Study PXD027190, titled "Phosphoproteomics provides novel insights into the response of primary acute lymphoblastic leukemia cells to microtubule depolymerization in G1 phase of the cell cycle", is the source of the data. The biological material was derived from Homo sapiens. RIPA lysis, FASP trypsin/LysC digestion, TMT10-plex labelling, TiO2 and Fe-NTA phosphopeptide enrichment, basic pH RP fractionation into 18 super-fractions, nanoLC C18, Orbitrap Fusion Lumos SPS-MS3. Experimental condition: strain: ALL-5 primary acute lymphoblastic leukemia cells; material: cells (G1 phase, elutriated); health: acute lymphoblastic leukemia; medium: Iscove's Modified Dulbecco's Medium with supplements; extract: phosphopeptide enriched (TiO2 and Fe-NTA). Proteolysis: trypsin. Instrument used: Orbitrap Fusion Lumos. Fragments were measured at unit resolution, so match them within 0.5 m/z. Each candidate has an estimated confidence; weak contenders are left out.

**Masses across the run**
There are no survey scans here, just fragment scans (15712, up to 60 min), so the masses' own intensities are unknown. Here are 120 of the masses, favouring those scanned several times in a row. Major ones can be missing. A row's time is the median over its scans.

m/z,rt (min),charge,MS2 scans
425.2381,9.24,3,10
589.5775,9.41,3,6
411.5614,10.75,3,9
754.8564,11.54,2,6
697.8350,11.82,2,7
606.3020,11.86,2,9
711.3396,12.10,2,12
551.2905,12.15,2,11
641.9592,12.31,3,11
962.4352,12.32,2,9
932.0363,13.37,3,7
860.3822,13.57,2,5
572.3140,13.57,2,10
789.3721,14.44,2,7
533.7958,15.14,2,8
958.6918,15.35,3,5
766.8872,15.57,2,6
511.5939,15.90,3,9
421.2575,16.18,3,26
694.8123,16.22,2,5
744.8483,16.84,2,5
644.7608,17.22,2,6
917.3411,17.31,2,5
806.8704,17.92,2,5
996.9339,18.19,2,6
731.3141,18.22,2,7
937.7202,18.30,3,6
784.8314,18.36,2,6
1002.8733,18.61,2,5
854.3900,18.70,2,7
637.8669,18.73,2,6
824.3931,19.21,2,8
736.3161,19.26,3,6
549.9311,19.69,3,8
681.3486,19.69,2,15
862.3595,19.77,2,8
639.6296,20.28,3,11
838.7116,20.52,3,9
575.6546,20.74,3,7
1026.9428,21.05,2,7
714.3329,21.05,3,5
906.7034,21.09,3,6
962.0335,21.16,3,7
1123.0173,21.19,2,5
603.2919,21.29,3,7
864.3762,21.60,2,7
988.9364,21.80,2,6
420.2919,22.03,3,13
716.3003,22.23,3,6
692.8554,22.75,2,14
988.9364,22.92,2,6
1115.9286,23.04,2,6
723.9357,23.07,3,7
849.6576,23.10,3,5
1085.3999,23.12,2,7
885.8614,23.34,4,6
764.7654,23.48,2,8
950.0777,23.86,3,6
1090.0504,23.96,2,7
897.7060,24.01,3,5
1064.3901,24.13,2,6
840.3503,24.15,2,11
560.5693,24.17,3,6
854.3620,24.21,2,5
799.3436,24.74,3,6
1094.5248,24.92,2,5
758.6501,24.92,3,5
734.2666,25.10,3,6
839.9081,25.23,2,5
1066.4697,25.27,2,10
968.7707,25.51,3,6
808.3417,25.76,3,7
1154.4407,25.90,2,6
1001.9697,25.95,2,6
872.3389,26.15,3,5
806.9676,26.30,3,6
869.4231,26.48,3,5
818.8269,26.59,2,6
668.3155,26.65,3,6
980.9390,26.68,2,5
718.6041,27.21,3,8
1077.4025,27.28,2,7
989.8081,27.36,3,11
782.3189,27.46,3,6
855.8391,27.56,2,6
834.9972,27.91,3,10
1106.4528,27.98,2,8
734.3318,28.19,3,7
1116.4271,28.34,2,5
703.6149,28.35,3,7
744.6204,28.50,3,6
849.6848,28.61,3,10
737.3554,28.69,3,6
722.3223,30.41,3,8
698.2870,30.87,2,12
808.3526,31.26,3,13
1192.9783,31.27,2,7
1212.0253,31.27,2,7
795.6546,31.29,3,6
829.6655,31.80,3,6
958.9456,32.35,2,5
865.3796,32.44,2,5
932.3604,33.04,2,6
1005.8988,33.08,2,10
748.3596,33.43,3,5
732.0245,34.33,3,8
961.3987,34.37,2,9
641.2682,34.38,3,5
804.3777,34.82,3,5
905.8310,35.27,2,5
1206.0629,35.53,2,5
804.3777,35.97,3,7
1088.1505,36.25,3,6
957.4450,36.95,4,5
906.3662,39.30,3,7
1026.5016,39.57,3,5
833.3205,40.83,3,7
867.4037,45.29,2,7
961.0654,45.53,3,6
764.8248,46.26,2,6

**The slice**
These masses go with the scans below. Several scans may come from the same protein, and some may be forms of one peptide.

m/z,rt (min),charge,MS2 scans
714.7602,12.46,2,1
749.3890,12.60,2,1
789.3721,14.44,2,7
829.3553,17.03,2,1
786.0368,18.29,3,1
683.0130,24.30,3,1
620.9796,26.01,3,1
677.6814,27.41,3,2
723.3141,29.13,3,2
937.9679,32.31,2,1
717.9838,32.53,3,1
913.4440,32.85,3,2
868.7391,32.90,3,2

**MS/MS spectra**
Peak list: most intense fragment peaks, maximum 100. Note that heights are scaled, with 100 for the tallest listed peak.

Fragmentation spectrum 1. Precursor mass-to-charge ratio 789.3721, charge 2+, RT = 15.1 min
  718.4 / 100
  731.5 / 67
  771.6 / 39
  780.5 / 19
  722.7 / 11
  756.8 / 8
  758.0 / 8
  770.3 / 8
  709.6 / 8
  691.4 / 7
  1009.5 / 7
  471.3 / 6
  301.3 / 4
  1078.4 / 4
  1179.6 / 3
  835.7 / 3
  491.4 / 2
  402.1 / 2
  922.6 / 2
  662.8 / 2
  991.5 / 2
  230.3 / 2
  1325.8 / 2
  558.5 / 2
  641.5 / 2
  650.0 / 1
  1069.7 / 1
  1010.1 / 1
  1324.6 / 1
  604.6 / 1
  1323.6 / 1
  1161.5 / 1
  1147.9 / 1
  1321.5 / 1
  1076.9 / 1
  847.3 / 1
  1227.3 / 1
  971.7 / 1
Fragment annotation:
301.3,b1
471.3,b3-H3PO4
491.4,y5
558.5,b4-H3PO4
691.4,y7
731.5,y8-NH3
780.5,parent-H2O 2+
835.7,y9
922.6,y10
991.5,y11-H2O
1009.5,y11
1179.6,y13-H3PO4
Match: [+229.1629]-ATS[+79.9663]SSSGSLSATGR (85%) or [+229.1629]-ATSS[+79.9663]SSGSLSATGR (10%)
The fragments leave the site open.

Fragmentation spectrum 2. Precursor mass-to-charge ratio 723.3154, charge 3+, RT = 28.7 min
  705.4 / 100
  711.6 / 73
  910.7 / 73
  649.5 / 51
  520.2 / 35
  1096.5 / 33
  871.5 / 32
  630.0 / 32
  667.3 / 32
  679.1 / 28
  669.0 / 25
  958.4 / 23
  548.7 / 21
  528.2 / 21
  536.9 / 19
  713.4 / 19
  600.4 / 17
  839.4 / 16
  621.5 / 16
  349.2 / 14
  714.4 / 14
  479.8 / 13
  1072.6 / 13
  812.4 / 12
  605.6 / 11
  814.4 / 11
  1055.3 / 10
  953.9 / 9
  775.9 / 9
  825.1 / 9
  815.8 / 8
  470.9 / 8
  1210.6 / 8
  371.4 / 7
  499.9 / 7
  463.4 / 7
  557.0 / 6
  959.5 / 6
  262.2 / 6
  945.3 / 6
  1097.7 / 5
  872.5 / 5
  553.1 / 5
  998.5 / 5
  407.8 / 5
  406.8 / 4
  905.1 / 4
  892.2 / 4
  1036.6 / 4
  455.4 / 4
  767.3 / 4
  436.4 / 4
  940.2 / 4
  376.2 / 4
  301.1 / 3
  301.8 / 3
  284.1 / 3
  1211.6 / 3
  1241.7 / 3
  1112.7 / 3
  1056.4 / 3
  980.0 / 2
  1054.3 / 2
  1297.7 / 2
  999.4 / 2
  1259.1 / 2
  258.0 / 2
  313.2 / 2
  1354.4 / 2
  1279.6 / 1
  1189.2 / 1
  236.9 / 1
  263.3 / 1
Fragment annotation:
262.2,y2
349.2,y3
407.8,y7 2+
436.4,y8 2+
470.9,y9-H2O 2+
479.8,y9 2+
520.2,y5
536.9,y10 2+
548.7,b7 2+
557.0,b8-H3PO4 2+
600.4,b9-H3PO4 2+
630.0,y11 2+
649.5,b9 2+
667.3,y6
669.0,b10-H2O 2+
775.9,b12-H3PO4 2+
814.4,y7
815.8,b12-H2O 2+
825.1,b12 2+
839.4,b5
871.5,y8
872.5,y8 M+1
905.1,b15-H3PO4 2+
910.7,b14 2+
953.9,b15 2+
958.4,y9
959.5,y9 M+1
998.5,b7-H3PO4
999.4,b7-H3PO4 M+1
1072.6,y10
1096.5,b7
1097.7,b7 M+1
1112.7,b8-H3PO4
1210.6,b8
1211.6,b8 M+1
1297.7,b9
Match: [+229.1629]-ALS[+79.9663]EEAWNSGFM[+15.9949]GNSSR (99%)

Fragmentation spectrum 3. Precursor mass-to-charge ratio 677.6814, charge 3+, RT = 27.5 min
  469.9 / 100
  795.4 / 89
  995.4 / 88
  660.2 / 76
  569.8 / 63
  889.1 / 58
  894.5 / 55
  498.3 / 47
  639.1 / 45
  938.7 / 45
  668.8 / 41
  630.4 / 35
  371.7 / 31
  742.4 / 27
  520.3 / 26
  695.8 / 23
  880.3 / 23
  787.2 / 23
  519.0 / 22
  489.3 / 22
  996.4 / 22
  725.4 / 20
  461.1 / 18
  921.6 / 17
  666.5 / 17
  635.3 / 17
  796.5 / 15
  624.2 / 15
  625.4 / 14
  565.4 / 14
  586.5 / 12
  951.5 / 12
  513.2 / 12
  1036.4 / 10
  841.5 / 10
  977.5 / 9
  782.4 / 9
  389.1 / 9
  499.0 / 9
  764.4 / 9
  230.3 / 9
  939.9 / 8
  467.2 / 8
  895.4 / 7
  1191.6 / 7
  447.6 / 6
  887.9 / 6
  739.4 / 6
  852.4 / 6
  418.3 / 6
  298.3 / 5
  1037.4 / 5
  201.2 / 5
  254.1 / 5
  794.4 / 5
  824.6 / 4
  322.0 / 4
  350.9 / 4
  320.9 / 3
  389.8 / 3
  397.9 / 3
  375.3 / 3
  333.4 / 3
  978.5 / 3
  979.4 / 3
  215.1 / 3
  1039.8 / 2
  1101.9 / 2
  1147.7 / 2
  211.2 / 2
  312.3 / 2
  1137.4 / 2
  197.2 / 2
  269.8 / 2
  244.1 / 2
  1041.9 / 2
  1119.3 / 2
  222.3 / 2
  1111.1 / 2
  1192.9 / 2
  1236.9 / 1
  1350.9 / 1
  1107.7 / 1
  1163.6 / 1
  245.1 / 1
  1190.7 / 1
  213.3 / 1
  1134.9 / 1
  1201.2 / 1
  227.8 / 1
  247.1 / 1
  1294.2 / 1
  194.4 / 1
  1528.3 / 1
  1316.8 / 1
Fragment annotation:
333.4,a1
371.7,y7-H3PO4 2+
418.3,b2
469.9,y9-H3PO4 2+ or y8 2+
498.3,b7 2+
513.2,y4-H3PO4
519.0,y9 2+
520.3,y10-H3PO4 2+
565.4,b3
569.8,y10 2+ or y11-H3PO4 2+
666.5,b4 or b11-H2O 2+
739.4,y6
742.4,y7-H3PO4
787.2,y15-H3PO4 2+
794.4,b13 2+
795.4,b5
796.5,b5 M+1
841.5,y8-H3PO4
880.3,b15-H3PO4 2+
894.5,b6
895.4,b6 M+1
977.5,b7-H2O
978.5,b7-H2O M+1
995.4,b7
996.4,b7 M+1
1036.4,y9
1037.4,y9 M+1
1039.8,y10-H3PO4
1191.6,b9
Match: [+229.1629]-MGFTEVTPVTGAS[+79.9663]LRR (95%) or [+229.1629]-MGFTEVTPVT[+79.9663]GASLRR (5%)
The fragments leave the site open.

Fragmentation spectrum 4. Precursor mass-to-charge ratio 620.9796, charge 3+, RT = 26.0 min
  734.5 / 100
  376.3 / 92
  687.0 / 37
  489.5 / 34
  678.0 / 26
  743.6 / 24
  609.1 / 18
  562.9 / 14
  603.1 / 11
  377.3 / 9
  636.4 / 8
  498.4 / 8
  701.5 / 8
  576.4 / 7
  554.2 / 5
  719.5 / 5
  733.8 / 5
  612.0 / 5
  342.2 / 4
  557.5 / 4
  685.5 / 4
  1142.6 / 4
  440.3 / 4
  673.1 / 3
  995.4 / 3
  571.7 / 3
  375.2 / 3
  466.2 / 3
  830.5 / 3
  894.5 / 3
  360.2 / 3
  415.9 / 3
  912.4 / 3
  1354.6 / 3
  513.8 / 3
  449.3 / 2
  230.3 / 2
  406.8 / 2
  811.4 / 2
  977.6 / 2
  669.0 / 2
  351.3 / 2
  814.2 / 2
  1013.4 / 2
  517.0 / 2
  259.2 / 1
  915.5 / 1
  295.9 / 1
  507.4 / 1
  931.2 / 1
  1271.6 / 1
Fragment annotation:
360.2,y4 2+
376.3,y1
377.3,y1 M+1
489.5,y2
498.4,b7-H2O 2+
562.9,b8-H2O 2+
571.7,b8 2+
636.4,b9 2+
678.0,b10-H2O 2+
687.0,b10 2+
701.5,y4-H2O
719.5,y4
734.5,b11-H2O 2+
743.6,b11 2+
811.4,b5
830.5,y5-H2O
894.5,b6-H2O
912.4,b6
915.5,b7-H3PO4
995.4,b7-H2O
1142.6,b8
1271.6,b9
1354.6,b10-H2O
Match: [+229.1629]-GLS[+79.9663]EDTTEETLK[+229.1629] (98%)

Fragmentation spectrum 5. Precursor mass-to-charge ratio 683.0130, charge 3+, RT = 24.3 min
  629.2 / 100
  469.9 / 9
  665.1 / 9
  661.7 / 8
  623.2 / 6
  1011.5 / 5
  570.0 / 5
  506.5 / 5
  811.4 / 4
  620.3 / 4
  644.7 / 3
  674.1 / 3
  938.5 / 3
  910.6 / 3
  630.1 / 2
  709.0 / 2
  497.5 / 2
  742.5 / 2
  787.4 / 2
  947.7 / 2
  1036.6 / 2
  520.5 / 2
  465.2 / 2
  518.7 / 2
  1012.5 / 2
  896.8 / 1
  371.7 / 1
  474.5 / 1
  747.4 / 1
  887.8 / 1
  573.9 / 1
Relative to scan 3, this peptide measures about 15.99 Da heavier. Shared peaks include scan 3's y9. Moved by the same mass: that scan's b5 to 811.4, b6 to 910.6, b7 to 1011.5.
Fragment annotation:
469.9,y9-H3PO4 2+
570.0,y11-H3PO4 2+
811.4,b5
910.6,b6
938.5,y9-H3PO4
1011.5,b7
1012.5,b7 M+1
1036.6,y9
Match: [+229.1629]-M[+15.9949]GFTEVTPVTGAS[+79.9663]LRR (60%) or [+229.1629]-M[+15.9949]GFTEVTPVT[+79.9663]GASLRR (25%)
The fragments leave the site open.

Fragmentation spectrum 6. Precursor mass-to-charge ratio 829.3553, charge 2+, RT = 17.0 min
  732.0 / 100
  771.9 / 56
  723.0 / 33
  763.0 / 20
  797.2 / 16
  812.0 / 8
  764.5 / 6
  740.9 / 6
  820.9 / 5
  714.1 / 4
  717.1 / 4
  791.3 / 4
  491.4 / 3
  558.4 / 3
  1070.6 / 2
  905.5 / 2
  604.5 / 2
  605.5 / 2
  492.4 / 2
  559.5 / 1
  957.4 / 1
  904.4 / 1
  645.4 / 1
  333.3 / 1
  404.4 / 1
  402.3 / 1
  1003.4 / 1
Fragment annotation:
333.3,y3
404.4,y4
491.4,y5
558.4,b4-H3PO4
604.5,y6
645.4,b5-H3PO4
904.4,y10-H3PO4
Match: [+229.1629]-ATSS[+79.9663]SS[+79.9663]GSLSATGR (25%) or [+229.1629]-ATS[+79.9663]SSS[+79.9663]GSLSATGR (20%) or [+229.1629]-ATSS[+79.9663]SSGS[+79.9663]LSATGR (15%) or [+229.1629]-ATS[+79.9663]SSSGS[+79.9663]LSATGR (10%)
The fragments leave the site open.

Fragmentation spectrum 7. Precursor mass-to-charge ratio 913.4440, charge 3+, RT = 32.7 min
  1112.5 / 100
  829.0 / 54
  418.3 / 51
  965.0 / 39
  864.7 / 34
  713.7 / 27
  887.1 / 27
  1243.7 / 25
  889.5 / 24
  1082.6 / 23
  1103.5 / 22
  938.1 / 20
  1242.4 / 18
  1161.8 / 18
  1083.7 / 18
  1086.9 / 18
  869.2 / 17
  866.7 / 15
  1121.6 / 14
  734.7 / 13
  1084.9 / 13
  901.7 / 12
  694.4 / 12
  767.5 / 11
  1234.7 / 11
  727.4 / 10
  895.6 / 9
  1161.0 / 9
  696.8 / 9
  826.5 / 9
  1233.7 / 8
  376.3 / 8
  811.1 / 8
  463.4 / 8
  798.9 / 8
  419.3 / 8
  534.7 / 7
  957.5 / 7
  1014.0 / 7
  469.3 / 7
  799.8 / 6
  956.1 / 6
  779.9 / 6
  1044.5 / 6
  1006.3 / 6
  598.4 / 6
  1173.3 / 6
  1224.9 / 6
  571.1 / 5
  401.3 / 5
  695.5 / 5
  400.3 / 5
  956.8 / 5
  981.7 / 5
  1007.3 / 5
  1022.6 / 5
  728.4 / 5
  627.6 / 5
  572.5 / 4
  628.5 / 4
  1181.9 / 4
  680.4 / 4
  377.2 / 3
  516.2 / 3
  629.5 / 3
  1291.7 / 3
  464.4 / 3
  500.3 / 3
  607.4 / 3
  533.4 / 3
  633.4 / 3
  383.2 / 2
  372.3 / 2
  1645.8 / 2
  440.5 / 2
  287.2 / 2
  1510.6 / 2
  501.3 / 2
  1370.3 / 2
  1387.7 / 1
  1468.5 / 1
Fragment annotation:
287.2,b1
372.3,a2
400.3,b2
418.3,y4
419.3,y4 M+1
469.3,b3-H3PO4
516.2,y5-NH3
533.4,y5
598.4,b4-H3PO4
627.6,y9 2+
680.4,y6
694.4,b11-H3PO4 2+
734.7,y11 2+
767.5,y7
798.9,y12 2+
965.0,y15 2+
1044.5,b8-H3PO4
1086.9,y17 2+
1103.5,b15 2+
1112.5,b16-H3PO4 2+
1161.0,b16 2+ or y18-H2O 2+
1387.7,b11-H3PO4
Match: [+229.1629]-GLS[+79.9663]EDTTEETLK[+229.1629]ESFDGSVR (98%)

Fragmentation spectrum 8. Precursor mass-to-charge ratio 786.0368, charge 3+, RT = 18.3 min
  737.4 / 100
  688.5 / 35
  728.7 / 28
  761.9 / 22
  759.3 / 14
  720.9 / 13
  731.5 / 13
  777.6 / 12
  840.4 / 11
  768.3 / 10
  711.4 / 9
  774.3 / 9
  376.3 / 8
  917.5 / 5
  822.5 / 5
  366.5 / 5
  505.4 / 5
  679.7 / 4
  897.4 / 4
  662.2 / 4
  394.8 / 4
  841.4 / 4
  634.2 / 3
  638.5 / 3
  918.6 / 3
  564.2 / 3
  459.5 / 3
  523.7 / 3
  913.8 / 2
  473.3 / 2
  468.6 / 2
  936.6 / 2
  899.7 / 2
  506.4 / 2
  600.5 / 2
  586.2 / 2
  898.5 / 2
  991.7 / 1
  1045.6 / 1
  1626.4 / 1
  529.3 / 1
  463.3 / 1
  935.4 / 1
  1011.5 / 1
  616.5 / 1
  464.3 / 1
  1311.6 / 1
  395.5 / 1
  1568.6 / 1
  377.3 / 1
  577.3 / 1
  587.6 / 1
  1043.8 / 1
Fragment annotation:
366.5,y4 2+
376.3,y1
377.3,y1 M+1
394.8,y5 2+
459.5,y6 2+
473.3,b3-H3PO4
505.4,y2
506.4,y2 M+1
638.5,y10 2+
711.4,b13-H2O 2+
731.5,y4
759.3,y13 2+
822.5,b6-H2O
840.4,b6
841.4,b6 M+1
897.4,b7
898.5,b7 M+1
917.5,y6
918.6,y6 M+1
1311.6,b11
Match: [+229.1629]-SSS[+79.9663]PTAGPSTEGAEGPEEK[+229.1629] (70%) or [+229.1629]-SS[+79.9663]SPTAGPSTEGAEGPEEK[+229.1629] (20%)
The fragments leave the site open.

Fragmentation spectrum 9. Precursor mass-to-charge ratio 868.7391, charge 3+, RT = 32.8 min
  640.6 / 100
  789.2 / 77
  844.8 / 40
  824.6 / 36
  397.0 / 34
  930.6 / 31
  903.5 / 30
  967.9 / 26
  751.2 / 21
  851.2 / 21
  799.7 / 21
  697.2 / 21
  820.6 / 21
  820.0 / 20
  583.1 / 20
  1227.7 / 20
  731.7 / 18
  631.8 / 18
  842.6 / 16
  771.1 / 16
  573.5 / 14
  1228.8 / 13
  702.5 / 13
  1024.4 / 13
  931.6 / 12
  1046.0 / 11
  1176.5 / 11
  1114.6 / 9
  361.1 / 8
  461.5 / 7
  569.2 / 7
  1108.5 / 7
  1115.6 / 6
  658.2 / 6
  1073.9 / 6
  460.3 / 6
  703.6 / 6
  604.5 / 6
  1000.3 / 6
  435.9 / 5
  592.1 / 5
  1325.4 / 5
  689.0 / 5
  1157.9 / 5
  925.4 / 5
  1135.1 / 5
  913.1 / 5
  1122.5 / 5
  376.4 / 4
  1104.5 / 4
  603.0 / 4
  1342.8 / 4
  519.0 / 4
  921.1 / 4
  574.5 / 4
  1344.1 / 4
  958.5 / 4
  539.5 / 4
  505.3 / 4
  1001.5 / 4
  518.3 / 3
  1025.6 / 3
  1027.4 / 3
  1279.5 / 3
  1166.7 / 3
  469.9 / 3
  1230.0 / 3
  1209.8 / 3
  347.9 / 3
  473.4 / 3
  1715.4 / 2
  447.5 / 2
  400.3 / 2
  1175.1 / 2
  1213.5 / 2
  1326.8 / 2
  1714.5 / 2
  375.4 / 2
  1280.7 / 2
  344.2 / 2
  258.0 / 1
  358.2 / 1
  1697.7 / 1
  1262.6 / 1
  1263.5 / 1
Fragment annotation:
358.2,b1
361.1,y3
397.0,b4 2+
460.3,y4
461.5,b5 2+
518.3,b6 2+
573.5,y5
574.5,y5 M+1
583.1,b7 2+
640.6,b8 2+
697.2,b9 2+
702.5,y6
703.6,y6 M+1
731.7,b10-H3PO4 2+
789.2,b11-H3PO4 2+
842.6,y14 2+
930.6,y8
931.6,y8 M+1
1024.4,b15-H3PO4 2+
1046.0,y17 2+
1073.9,b16-H3PO4 2+
1114.6,y10-H3PO4
1115.6,y10-H3PO4 M+1
1122.5,b16 2+
1166.7,b18-H3PO4 2+
1227.7,y11-H3PO4
1228.8,y11-H3PO4 M+1
1279.5,b8
1280.7,b8 M+1
1342.8,y12-H3PO4
Match: [+229.1629]-QRYDENEDLS[+79.9663]DVEEIVSVR (99%)

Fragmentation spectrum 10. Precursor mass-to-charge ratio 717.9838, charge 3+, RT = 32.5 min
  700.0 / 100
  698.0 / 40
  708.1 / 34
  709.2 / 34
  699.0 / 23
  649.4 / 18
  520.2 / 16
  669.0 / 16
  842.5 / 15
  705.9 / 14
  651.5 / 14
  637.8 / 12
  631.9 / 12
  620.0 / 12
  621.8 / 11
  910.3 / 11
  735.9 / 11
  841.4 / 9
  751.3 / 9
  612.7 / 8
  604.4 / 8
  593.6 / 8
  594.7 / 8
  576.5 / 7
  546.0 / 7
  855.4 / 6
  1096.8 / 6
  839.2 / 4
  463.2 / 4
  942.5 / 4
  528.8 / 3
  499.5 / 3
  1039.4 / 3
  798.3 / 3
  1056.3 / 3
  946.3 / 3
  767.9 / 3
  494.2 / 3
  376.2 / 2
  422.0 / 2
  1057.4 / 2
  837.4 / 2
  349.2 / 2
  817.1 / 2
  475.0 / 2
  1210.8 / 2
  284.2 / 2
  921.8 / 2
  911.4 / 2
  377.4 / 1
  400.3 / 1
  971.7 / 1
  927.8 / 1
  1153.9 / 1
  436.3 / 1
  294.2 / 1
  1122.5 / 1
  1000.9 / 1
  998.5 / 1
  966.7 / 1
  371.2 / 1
Relative to scan 2, this peptide measures about 15.99 Da lighter. Shared peaks include that scan's b5, b9 2+, y3 and y5. Shifted by that mass: that scan's y6 to 651.5, y7 to 798.3, y8 to 855.4, y9 to 942.5, y10 to 1056.3.
Fragment annotation:
349.2,y3
463.2,y4
520.2,y5
528.8,y10 2+
621.8,y11 2+
649.4,b9 2+
651.5,y6
669.0,b10-H2O 2+
751.3,b11 2+
767.9,b12-H3PO4 2+
798.3,y7
839.2,b5
855.4,y8
910.3,b6
911.4,b6 M+1
942.5,y9
998.5,b7-H3PO4
1039.4,y10-NH3
1056.3,y10
1057.4,y10 M+1
Match: [+229.1629]-ALS[+79.9663]EEAWNSGFMGNSSR (90%)

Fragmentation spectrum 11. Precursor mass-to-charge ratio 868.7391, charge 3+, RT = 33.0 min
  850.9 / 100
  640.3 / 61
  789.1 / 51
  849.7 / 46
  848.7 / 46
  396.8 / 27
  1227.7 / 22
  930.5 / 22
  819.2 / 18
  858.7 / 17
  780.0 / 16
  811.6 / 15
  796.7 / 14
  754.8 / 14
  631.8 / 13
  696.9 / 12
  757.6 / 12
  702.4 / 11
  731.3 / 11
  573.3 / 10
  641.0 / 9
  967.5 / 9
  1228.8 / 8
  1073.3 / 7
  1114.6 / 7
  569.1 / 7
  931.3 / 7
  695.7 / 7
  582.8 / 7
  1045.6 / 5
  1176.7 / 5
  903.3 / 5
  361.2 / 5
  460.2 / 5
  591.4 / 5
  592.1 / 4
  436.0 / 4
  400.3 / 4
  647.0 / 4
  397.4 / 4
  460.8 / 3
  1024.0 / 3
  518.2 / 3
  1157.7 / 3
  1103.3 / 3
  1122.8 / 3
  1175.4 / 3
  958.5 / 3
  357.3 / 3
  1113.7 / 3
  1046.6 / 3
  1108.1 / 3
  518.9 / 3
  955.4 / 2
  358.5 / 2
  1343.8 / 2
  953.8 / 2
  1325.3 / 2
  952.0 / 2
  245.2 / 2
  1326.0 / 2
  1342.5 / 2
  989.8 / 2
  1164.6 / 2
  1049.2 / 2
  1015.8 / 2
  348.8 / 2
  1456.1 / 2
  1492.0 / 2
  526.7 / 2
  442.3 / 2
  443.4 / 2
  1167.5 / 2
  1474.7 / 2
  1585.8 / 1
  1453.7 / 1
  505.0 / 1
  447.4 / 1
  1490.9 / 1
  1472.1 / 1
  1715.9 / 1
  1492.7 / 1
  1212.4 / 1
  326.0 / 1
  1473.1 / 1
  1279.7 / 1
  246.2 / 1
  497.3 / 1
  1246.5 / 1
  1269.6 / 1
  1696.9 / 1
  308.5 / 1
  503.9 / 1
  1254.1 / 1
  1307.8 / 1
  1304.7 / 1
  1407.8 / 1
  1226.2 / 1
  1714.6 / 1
Same precursor as scan 9 and at about the same time. Shared peaks include scan 9's b8 2+, b9 2+, b16 2+, y3, y4, y5, y6 and y8.
Fragment annotation:
361.2,y3
396.8,b4 2+
460.2,y4
518.2,b6 2+
573.3,y5
582.8,b7 2+
640.3,b8 2+
696.9,b9 2+
702.4,y6
731.3,b10-H3PO4 2+
789.1,b11-H3PO4 2+
930.5,y8
931.3,y8 M+1
952.0,b13 2+
955.4,y16-H2O 2+
967.5,b14-H3PO4 2+
1024.0,b15-H3PO4 2+
1045.6,y9
1046.6,y9 M+1
1114.6,y10-H3PO4
1122.8,b16 2+
1227.7,y11-H3PO4
1228.8,y11-H3PO4 M+1
1342.5,y12-H3PO4
1585.8,y14-H3PO4
Match: [+229.1629]-QRYDENEDLS[+79.9663]DVEEIVSVR (99%)

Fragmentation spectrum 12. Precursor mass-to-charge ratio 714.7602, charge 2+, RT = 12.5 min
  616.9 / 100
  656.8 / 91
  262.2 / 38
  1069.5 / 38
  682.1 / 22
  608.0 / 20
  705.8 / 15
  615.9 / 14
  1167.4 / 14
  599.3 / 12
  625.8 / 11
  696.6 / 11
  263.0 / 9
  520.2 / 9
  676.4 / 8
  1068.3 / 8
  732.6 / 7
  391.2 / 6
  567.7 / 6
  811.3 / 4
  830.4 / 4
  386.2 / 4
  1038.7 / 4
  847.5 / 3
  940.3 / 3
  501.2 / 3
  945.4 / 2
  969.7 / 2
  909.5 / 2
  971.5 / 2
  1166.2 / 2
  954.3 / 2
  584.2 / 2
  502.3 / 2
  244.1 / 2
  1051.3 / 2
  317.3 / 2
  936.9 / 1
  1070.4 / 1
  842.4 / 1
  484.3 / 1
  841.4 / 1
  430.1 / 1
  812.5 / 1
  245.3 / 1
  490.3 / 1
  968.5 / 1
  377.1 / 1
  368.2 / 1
Fragment annotation:
262.2,y2
386.2,b2-H3PO4
391.2,y3
501.2,b3-H3PO4
520.2,y4
599.3,b3
682.1,b4-H3PO4
705.8,parent-H2O 2+
811.3,b5-H3PO4
830.4,y6
847.5,y7-H3PO4
940.3,b6-H3PO4
945.4,y7
1069.5,b7-H3PO4
1070.4,b7-H3PO4 M+1
1167.4,b7
Match: [+229.1629]-SS[+79.9663]DT[+79.9663]EEESR (80%) or [+229.1629]-S[+79.9663]SDT[+79.9663]EEESR (15%)
The fragments leave the site open.

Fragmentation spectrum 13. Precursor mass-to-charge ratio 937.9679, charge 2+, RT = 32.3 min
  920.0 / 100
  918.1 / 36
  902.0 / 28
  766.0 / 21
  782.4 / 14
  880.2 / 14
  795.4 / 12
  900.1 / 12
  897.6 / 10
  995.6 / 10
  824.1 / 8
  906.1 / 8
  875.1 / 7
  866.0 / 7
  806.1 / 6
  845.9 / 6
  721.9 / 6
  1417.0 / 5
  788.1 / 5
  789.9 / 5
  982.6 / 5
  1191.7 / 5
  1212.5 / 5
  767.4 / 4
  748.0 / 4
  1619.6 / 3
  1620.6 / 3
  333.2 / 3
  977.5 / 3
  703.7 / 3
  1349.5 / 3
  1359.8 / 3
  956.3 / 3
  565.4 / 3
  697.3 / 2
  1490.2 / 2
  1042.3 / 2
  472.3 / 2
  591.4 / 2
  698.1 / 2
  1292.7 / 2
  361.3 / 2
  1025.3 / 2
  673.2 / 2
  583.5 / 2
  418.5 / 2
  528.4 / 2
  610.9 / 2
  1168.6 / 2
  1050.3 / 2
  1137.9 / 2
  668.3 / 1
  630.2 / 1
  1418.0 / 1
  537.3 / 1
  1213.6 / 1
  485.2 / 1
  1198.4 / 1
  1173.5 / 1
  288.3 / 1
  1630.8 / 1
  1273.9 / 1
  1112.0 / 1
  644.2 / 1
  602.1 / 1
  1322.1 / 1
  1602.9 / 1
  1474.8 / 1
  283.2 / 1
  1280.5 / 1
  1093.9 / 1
Relative to scan 3, this peptide measures about 156.10 Da lighter. Recurring here: scan 3's b3, b5 and b7. Moved by the same mass: that scan's y9 to 880.2 (y8 here).
Fragment annotation:
333.2,a1
565.4,b3
767.4,a5
782.4,y8-H3PO4
795.4,b5
880.2,y8
977.5,b7-H2O
982.6,y10-H3PO4
995.6,b7
1212.5,y12-H3PO4
1213.6,y12-H3PO4 M+1
1359.8,y13-H3PO4
1417.0,y14-H3PO4
1418.0,y14-H3PO4 M+1
1602.9,b14-H3PO4
Match: [+229.1629]-MGFTEVTPVTGAS[+79.9663]LR (98%)

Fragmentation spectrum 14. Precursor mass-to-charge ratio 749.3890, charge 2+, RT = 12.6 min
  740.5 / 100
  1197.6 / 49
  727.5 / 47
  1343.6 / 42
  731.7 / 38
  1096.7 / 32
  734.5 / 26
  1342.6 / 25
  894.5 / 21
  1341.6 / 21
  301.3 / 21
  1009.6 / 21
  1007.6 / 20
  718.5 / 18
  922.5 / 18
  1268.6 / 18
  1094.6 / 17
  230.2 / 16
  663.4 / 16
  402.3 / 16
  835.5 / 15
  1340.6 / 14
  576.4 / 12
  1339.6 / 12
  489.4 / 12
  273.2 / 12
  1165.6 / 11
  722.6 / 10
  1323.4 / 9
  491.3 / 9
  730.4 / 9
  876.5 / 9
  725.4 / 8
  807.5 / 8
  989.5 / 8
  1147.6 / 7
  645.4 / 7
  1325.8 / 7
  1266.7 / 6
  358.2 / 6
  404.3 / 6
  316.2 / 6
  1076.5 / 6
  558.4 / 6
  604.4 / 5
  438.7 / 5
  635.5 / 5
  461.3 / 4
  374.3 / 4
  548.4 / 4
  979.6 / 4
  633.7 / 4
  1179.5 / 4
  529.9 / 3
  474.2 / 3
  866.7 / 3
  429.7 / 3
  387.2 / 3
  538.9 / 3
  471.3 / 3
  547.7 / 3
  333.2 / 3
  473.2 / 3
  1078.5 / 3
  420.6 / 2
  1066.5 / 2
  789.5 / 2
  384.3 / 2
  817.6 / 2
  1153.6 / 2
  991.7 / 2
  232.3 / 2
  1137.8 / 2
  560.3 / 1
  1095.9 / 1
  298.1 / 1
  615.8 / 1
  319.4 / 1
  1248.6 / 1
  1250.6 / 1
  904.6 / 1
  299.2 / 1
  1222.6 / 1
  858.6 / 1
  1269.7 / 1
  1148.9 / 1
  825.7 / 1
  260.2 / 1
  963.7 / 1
Compared with scan 1, this peptide measures about 79.97 Da lighter. Shared peaks include scan 1's b1, y5, y9, y10 and y11.
Fragment annotation:
273.2,a1
301.3,b1
316.2,y3-NH3
333.2,y3
374.3,a2
384.3,b2-H2O
387.2,y4-NH3
402.3,b2
404.3,y4
461.3,a3
471.3,b3-H2O
473.2,y5-H2O
474.2,y5-NH3
489.4,b3
491.3,y5
548.4,a4
558.4,b4-H2O
576.4,b4
604.4,y6
635.5,a5
645.4,b5-H2O
663.4,b5
730.4,y8-H2O
740.5,parent-H2O 2+
789.5,b7-H2O
807.5,b7
835.5,y9
876.5,b8-H2O
894.5,b8
922.5,y10
979.6,a9
989.5,b9-H2O
1007.6,b9
1009.6,y11
1076.5,b10-H2O
1078.5,y12-H2O
1094.6,b10
1096.7,y12
1147.6,b11-H2O
1165.6,b11
1179.5,y13-H2O
1197.6,y13
1248.6,b12-H2O
1266.7,b12
Match: [+229.1629]-ATSSSSGSLSATGR (99%)

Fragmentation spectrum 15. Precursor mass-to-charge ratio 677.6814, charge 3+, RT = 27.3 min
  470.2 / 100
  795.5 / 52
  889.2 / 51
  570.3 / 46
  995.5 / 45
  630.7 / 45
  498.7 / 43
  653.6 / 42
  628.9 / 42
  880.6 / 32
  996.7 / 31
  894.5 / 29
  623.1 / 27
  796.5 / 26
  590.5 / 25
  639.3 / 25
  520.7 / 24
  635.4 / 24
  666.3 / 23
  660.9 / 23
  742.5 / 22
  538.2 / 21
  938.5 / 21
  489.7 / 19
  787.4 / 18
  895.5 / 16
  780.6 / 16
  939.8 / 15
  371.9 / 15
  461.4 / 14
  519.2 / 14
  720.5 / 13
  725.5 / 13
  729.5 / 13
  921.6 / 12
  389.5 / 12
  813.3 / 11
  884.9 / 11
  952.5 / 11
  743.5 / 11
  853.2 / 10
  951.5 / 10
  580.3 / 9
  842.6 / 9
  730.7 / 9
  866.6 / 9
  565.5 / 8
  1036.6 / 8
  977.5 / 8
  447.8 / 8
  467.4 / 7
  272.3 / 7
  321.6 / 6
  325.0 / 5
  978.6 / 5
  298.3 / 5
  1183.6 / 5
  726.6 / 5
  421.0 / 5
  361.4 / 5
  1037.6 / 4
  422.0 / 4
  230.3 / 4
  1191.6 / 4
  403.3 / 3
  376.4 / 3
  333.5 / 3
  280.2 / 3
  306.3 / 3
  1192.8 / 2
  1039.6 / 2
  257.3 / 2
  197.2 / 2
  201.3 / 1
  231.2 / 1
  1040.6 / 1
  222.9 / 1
The same precursor as scan 3 and at about the same time. Shared peaks include that scan's b3, b5, b6, b7, b9, y9 and y9 2+.
Fragment annotation:
306.3,y4 2+
321.6,y6-H3PO4 2+
361.4,b1
371.9,y7-H3PO4 2+
421.0,y7 2+
461.4,y8-H2O 2+
470.2,y8 2+ or y9-H3PO4 2+
519.2,y9 2+
520.7,y10-H3PO4 2+
565.5,b3
666.3,b4
742.5,y7-H3PO4
743.5,y7-H3PO4 M+1
795.5,b5
796.5,b5 M+1
866.6,a6
894.5,b6
895.5,b6 M+1
938.5,y9-H3PO4
977.5,b7-H2O
978.6,b7-H2O M+1
995.5,b7
996.7,b7 M+1
1036.6,y9
1037.6,y9 M+1
1039.6,y10-H3PO4
1040.6,y10-H3PO4 M+1
1191.6,b9
1192.8,b9 M+1
Match: [+229.1629]-MGFTEVTPVTGAS[+79.9663]LRR (90%) or [+229.1629]-MGFTEVTPVT[+79.9663]GASLRR (10%)
The fragments leave the site open.

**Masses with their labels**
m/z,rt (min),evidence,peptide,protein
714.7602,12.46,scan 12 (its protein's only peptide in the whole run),[+229.1629]-SS[+79.9663]DT[+79.9663]EEESR (site uncertain),RSRC1 (rests on one peptide)
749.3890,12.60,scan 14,[+229.1629]-ATSSSSGSLSATGR,LMNB2
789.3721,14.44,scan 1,[+229.1629]-ATS[+79.9663]SSSGSLSATGR (site uncertain),LMNB2
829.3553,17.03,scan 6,[+229.1629]-ATSS[+79.9663]SS[+79.9663]GSLSATGR (only a guess),"LMNB2, if the peptide is right"
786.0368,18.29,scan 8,[+229.1629]-SSS[+79.9663]PTAGPSTEGAEGPEEK[+229.1629] (site uncertain),KDM2B
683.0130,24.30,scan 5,[+229.1629]-M[+15.9949]GFTEVTPVTGAS[+79.9663]LRR (site uncertain),ADAR
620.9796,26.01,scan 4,[+229.1629]-GLS[+79.9663]EDTTEETLK[+229.1629],NCL
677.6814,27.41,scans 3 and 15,[+229.1629]-MGFTEVTPVTGAS[+79.9663]LRR (site uncertain),ADAR
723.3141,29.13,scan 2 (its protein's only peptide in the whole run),[+229.1629]-ALS[+79.9663]EEAWNSGFM[+15.9949]GNSSR,LCOR (rests on one peptide)
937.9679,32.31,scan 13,[+229.1629]-MGFTEVTPVTGAS[+79.9663]LR,ADAR
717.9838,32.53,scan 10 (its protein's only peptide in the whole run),[+229.1629]-ALS[+79.9663]EEAWNSGFMGNSSR,LCOR (rests on one peptide)
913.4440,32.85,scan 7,[+229.1629]-GLS[+79.9663]EDTTEETLK[+229.1629]ESFDGSVR,NCL
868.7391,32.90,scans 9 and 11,[+229.1629]-QRYDENEDLS[+79.9663]DVEEIVSVR,KDM2B

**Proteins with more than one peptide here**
- Scans 3, 5, 13 and 15: 2 peptides of Double-stranded RNA-specific adenosine deaminase (ADAR, P55265). These scans cover residues 802-817 of its 1226 residues.
- Scans 4 and 7: 2 peptides of Nucleolin (NCL, P19338). These scans cover residues 578-597 of its 710 residues.
- Scans 8, 9 and 11: 2 peptides of Lysine-specific demethylase 2B (KDM2B, Q8NHM5). These scans cover residues 48-66 and 912-930 of its 1336 residues.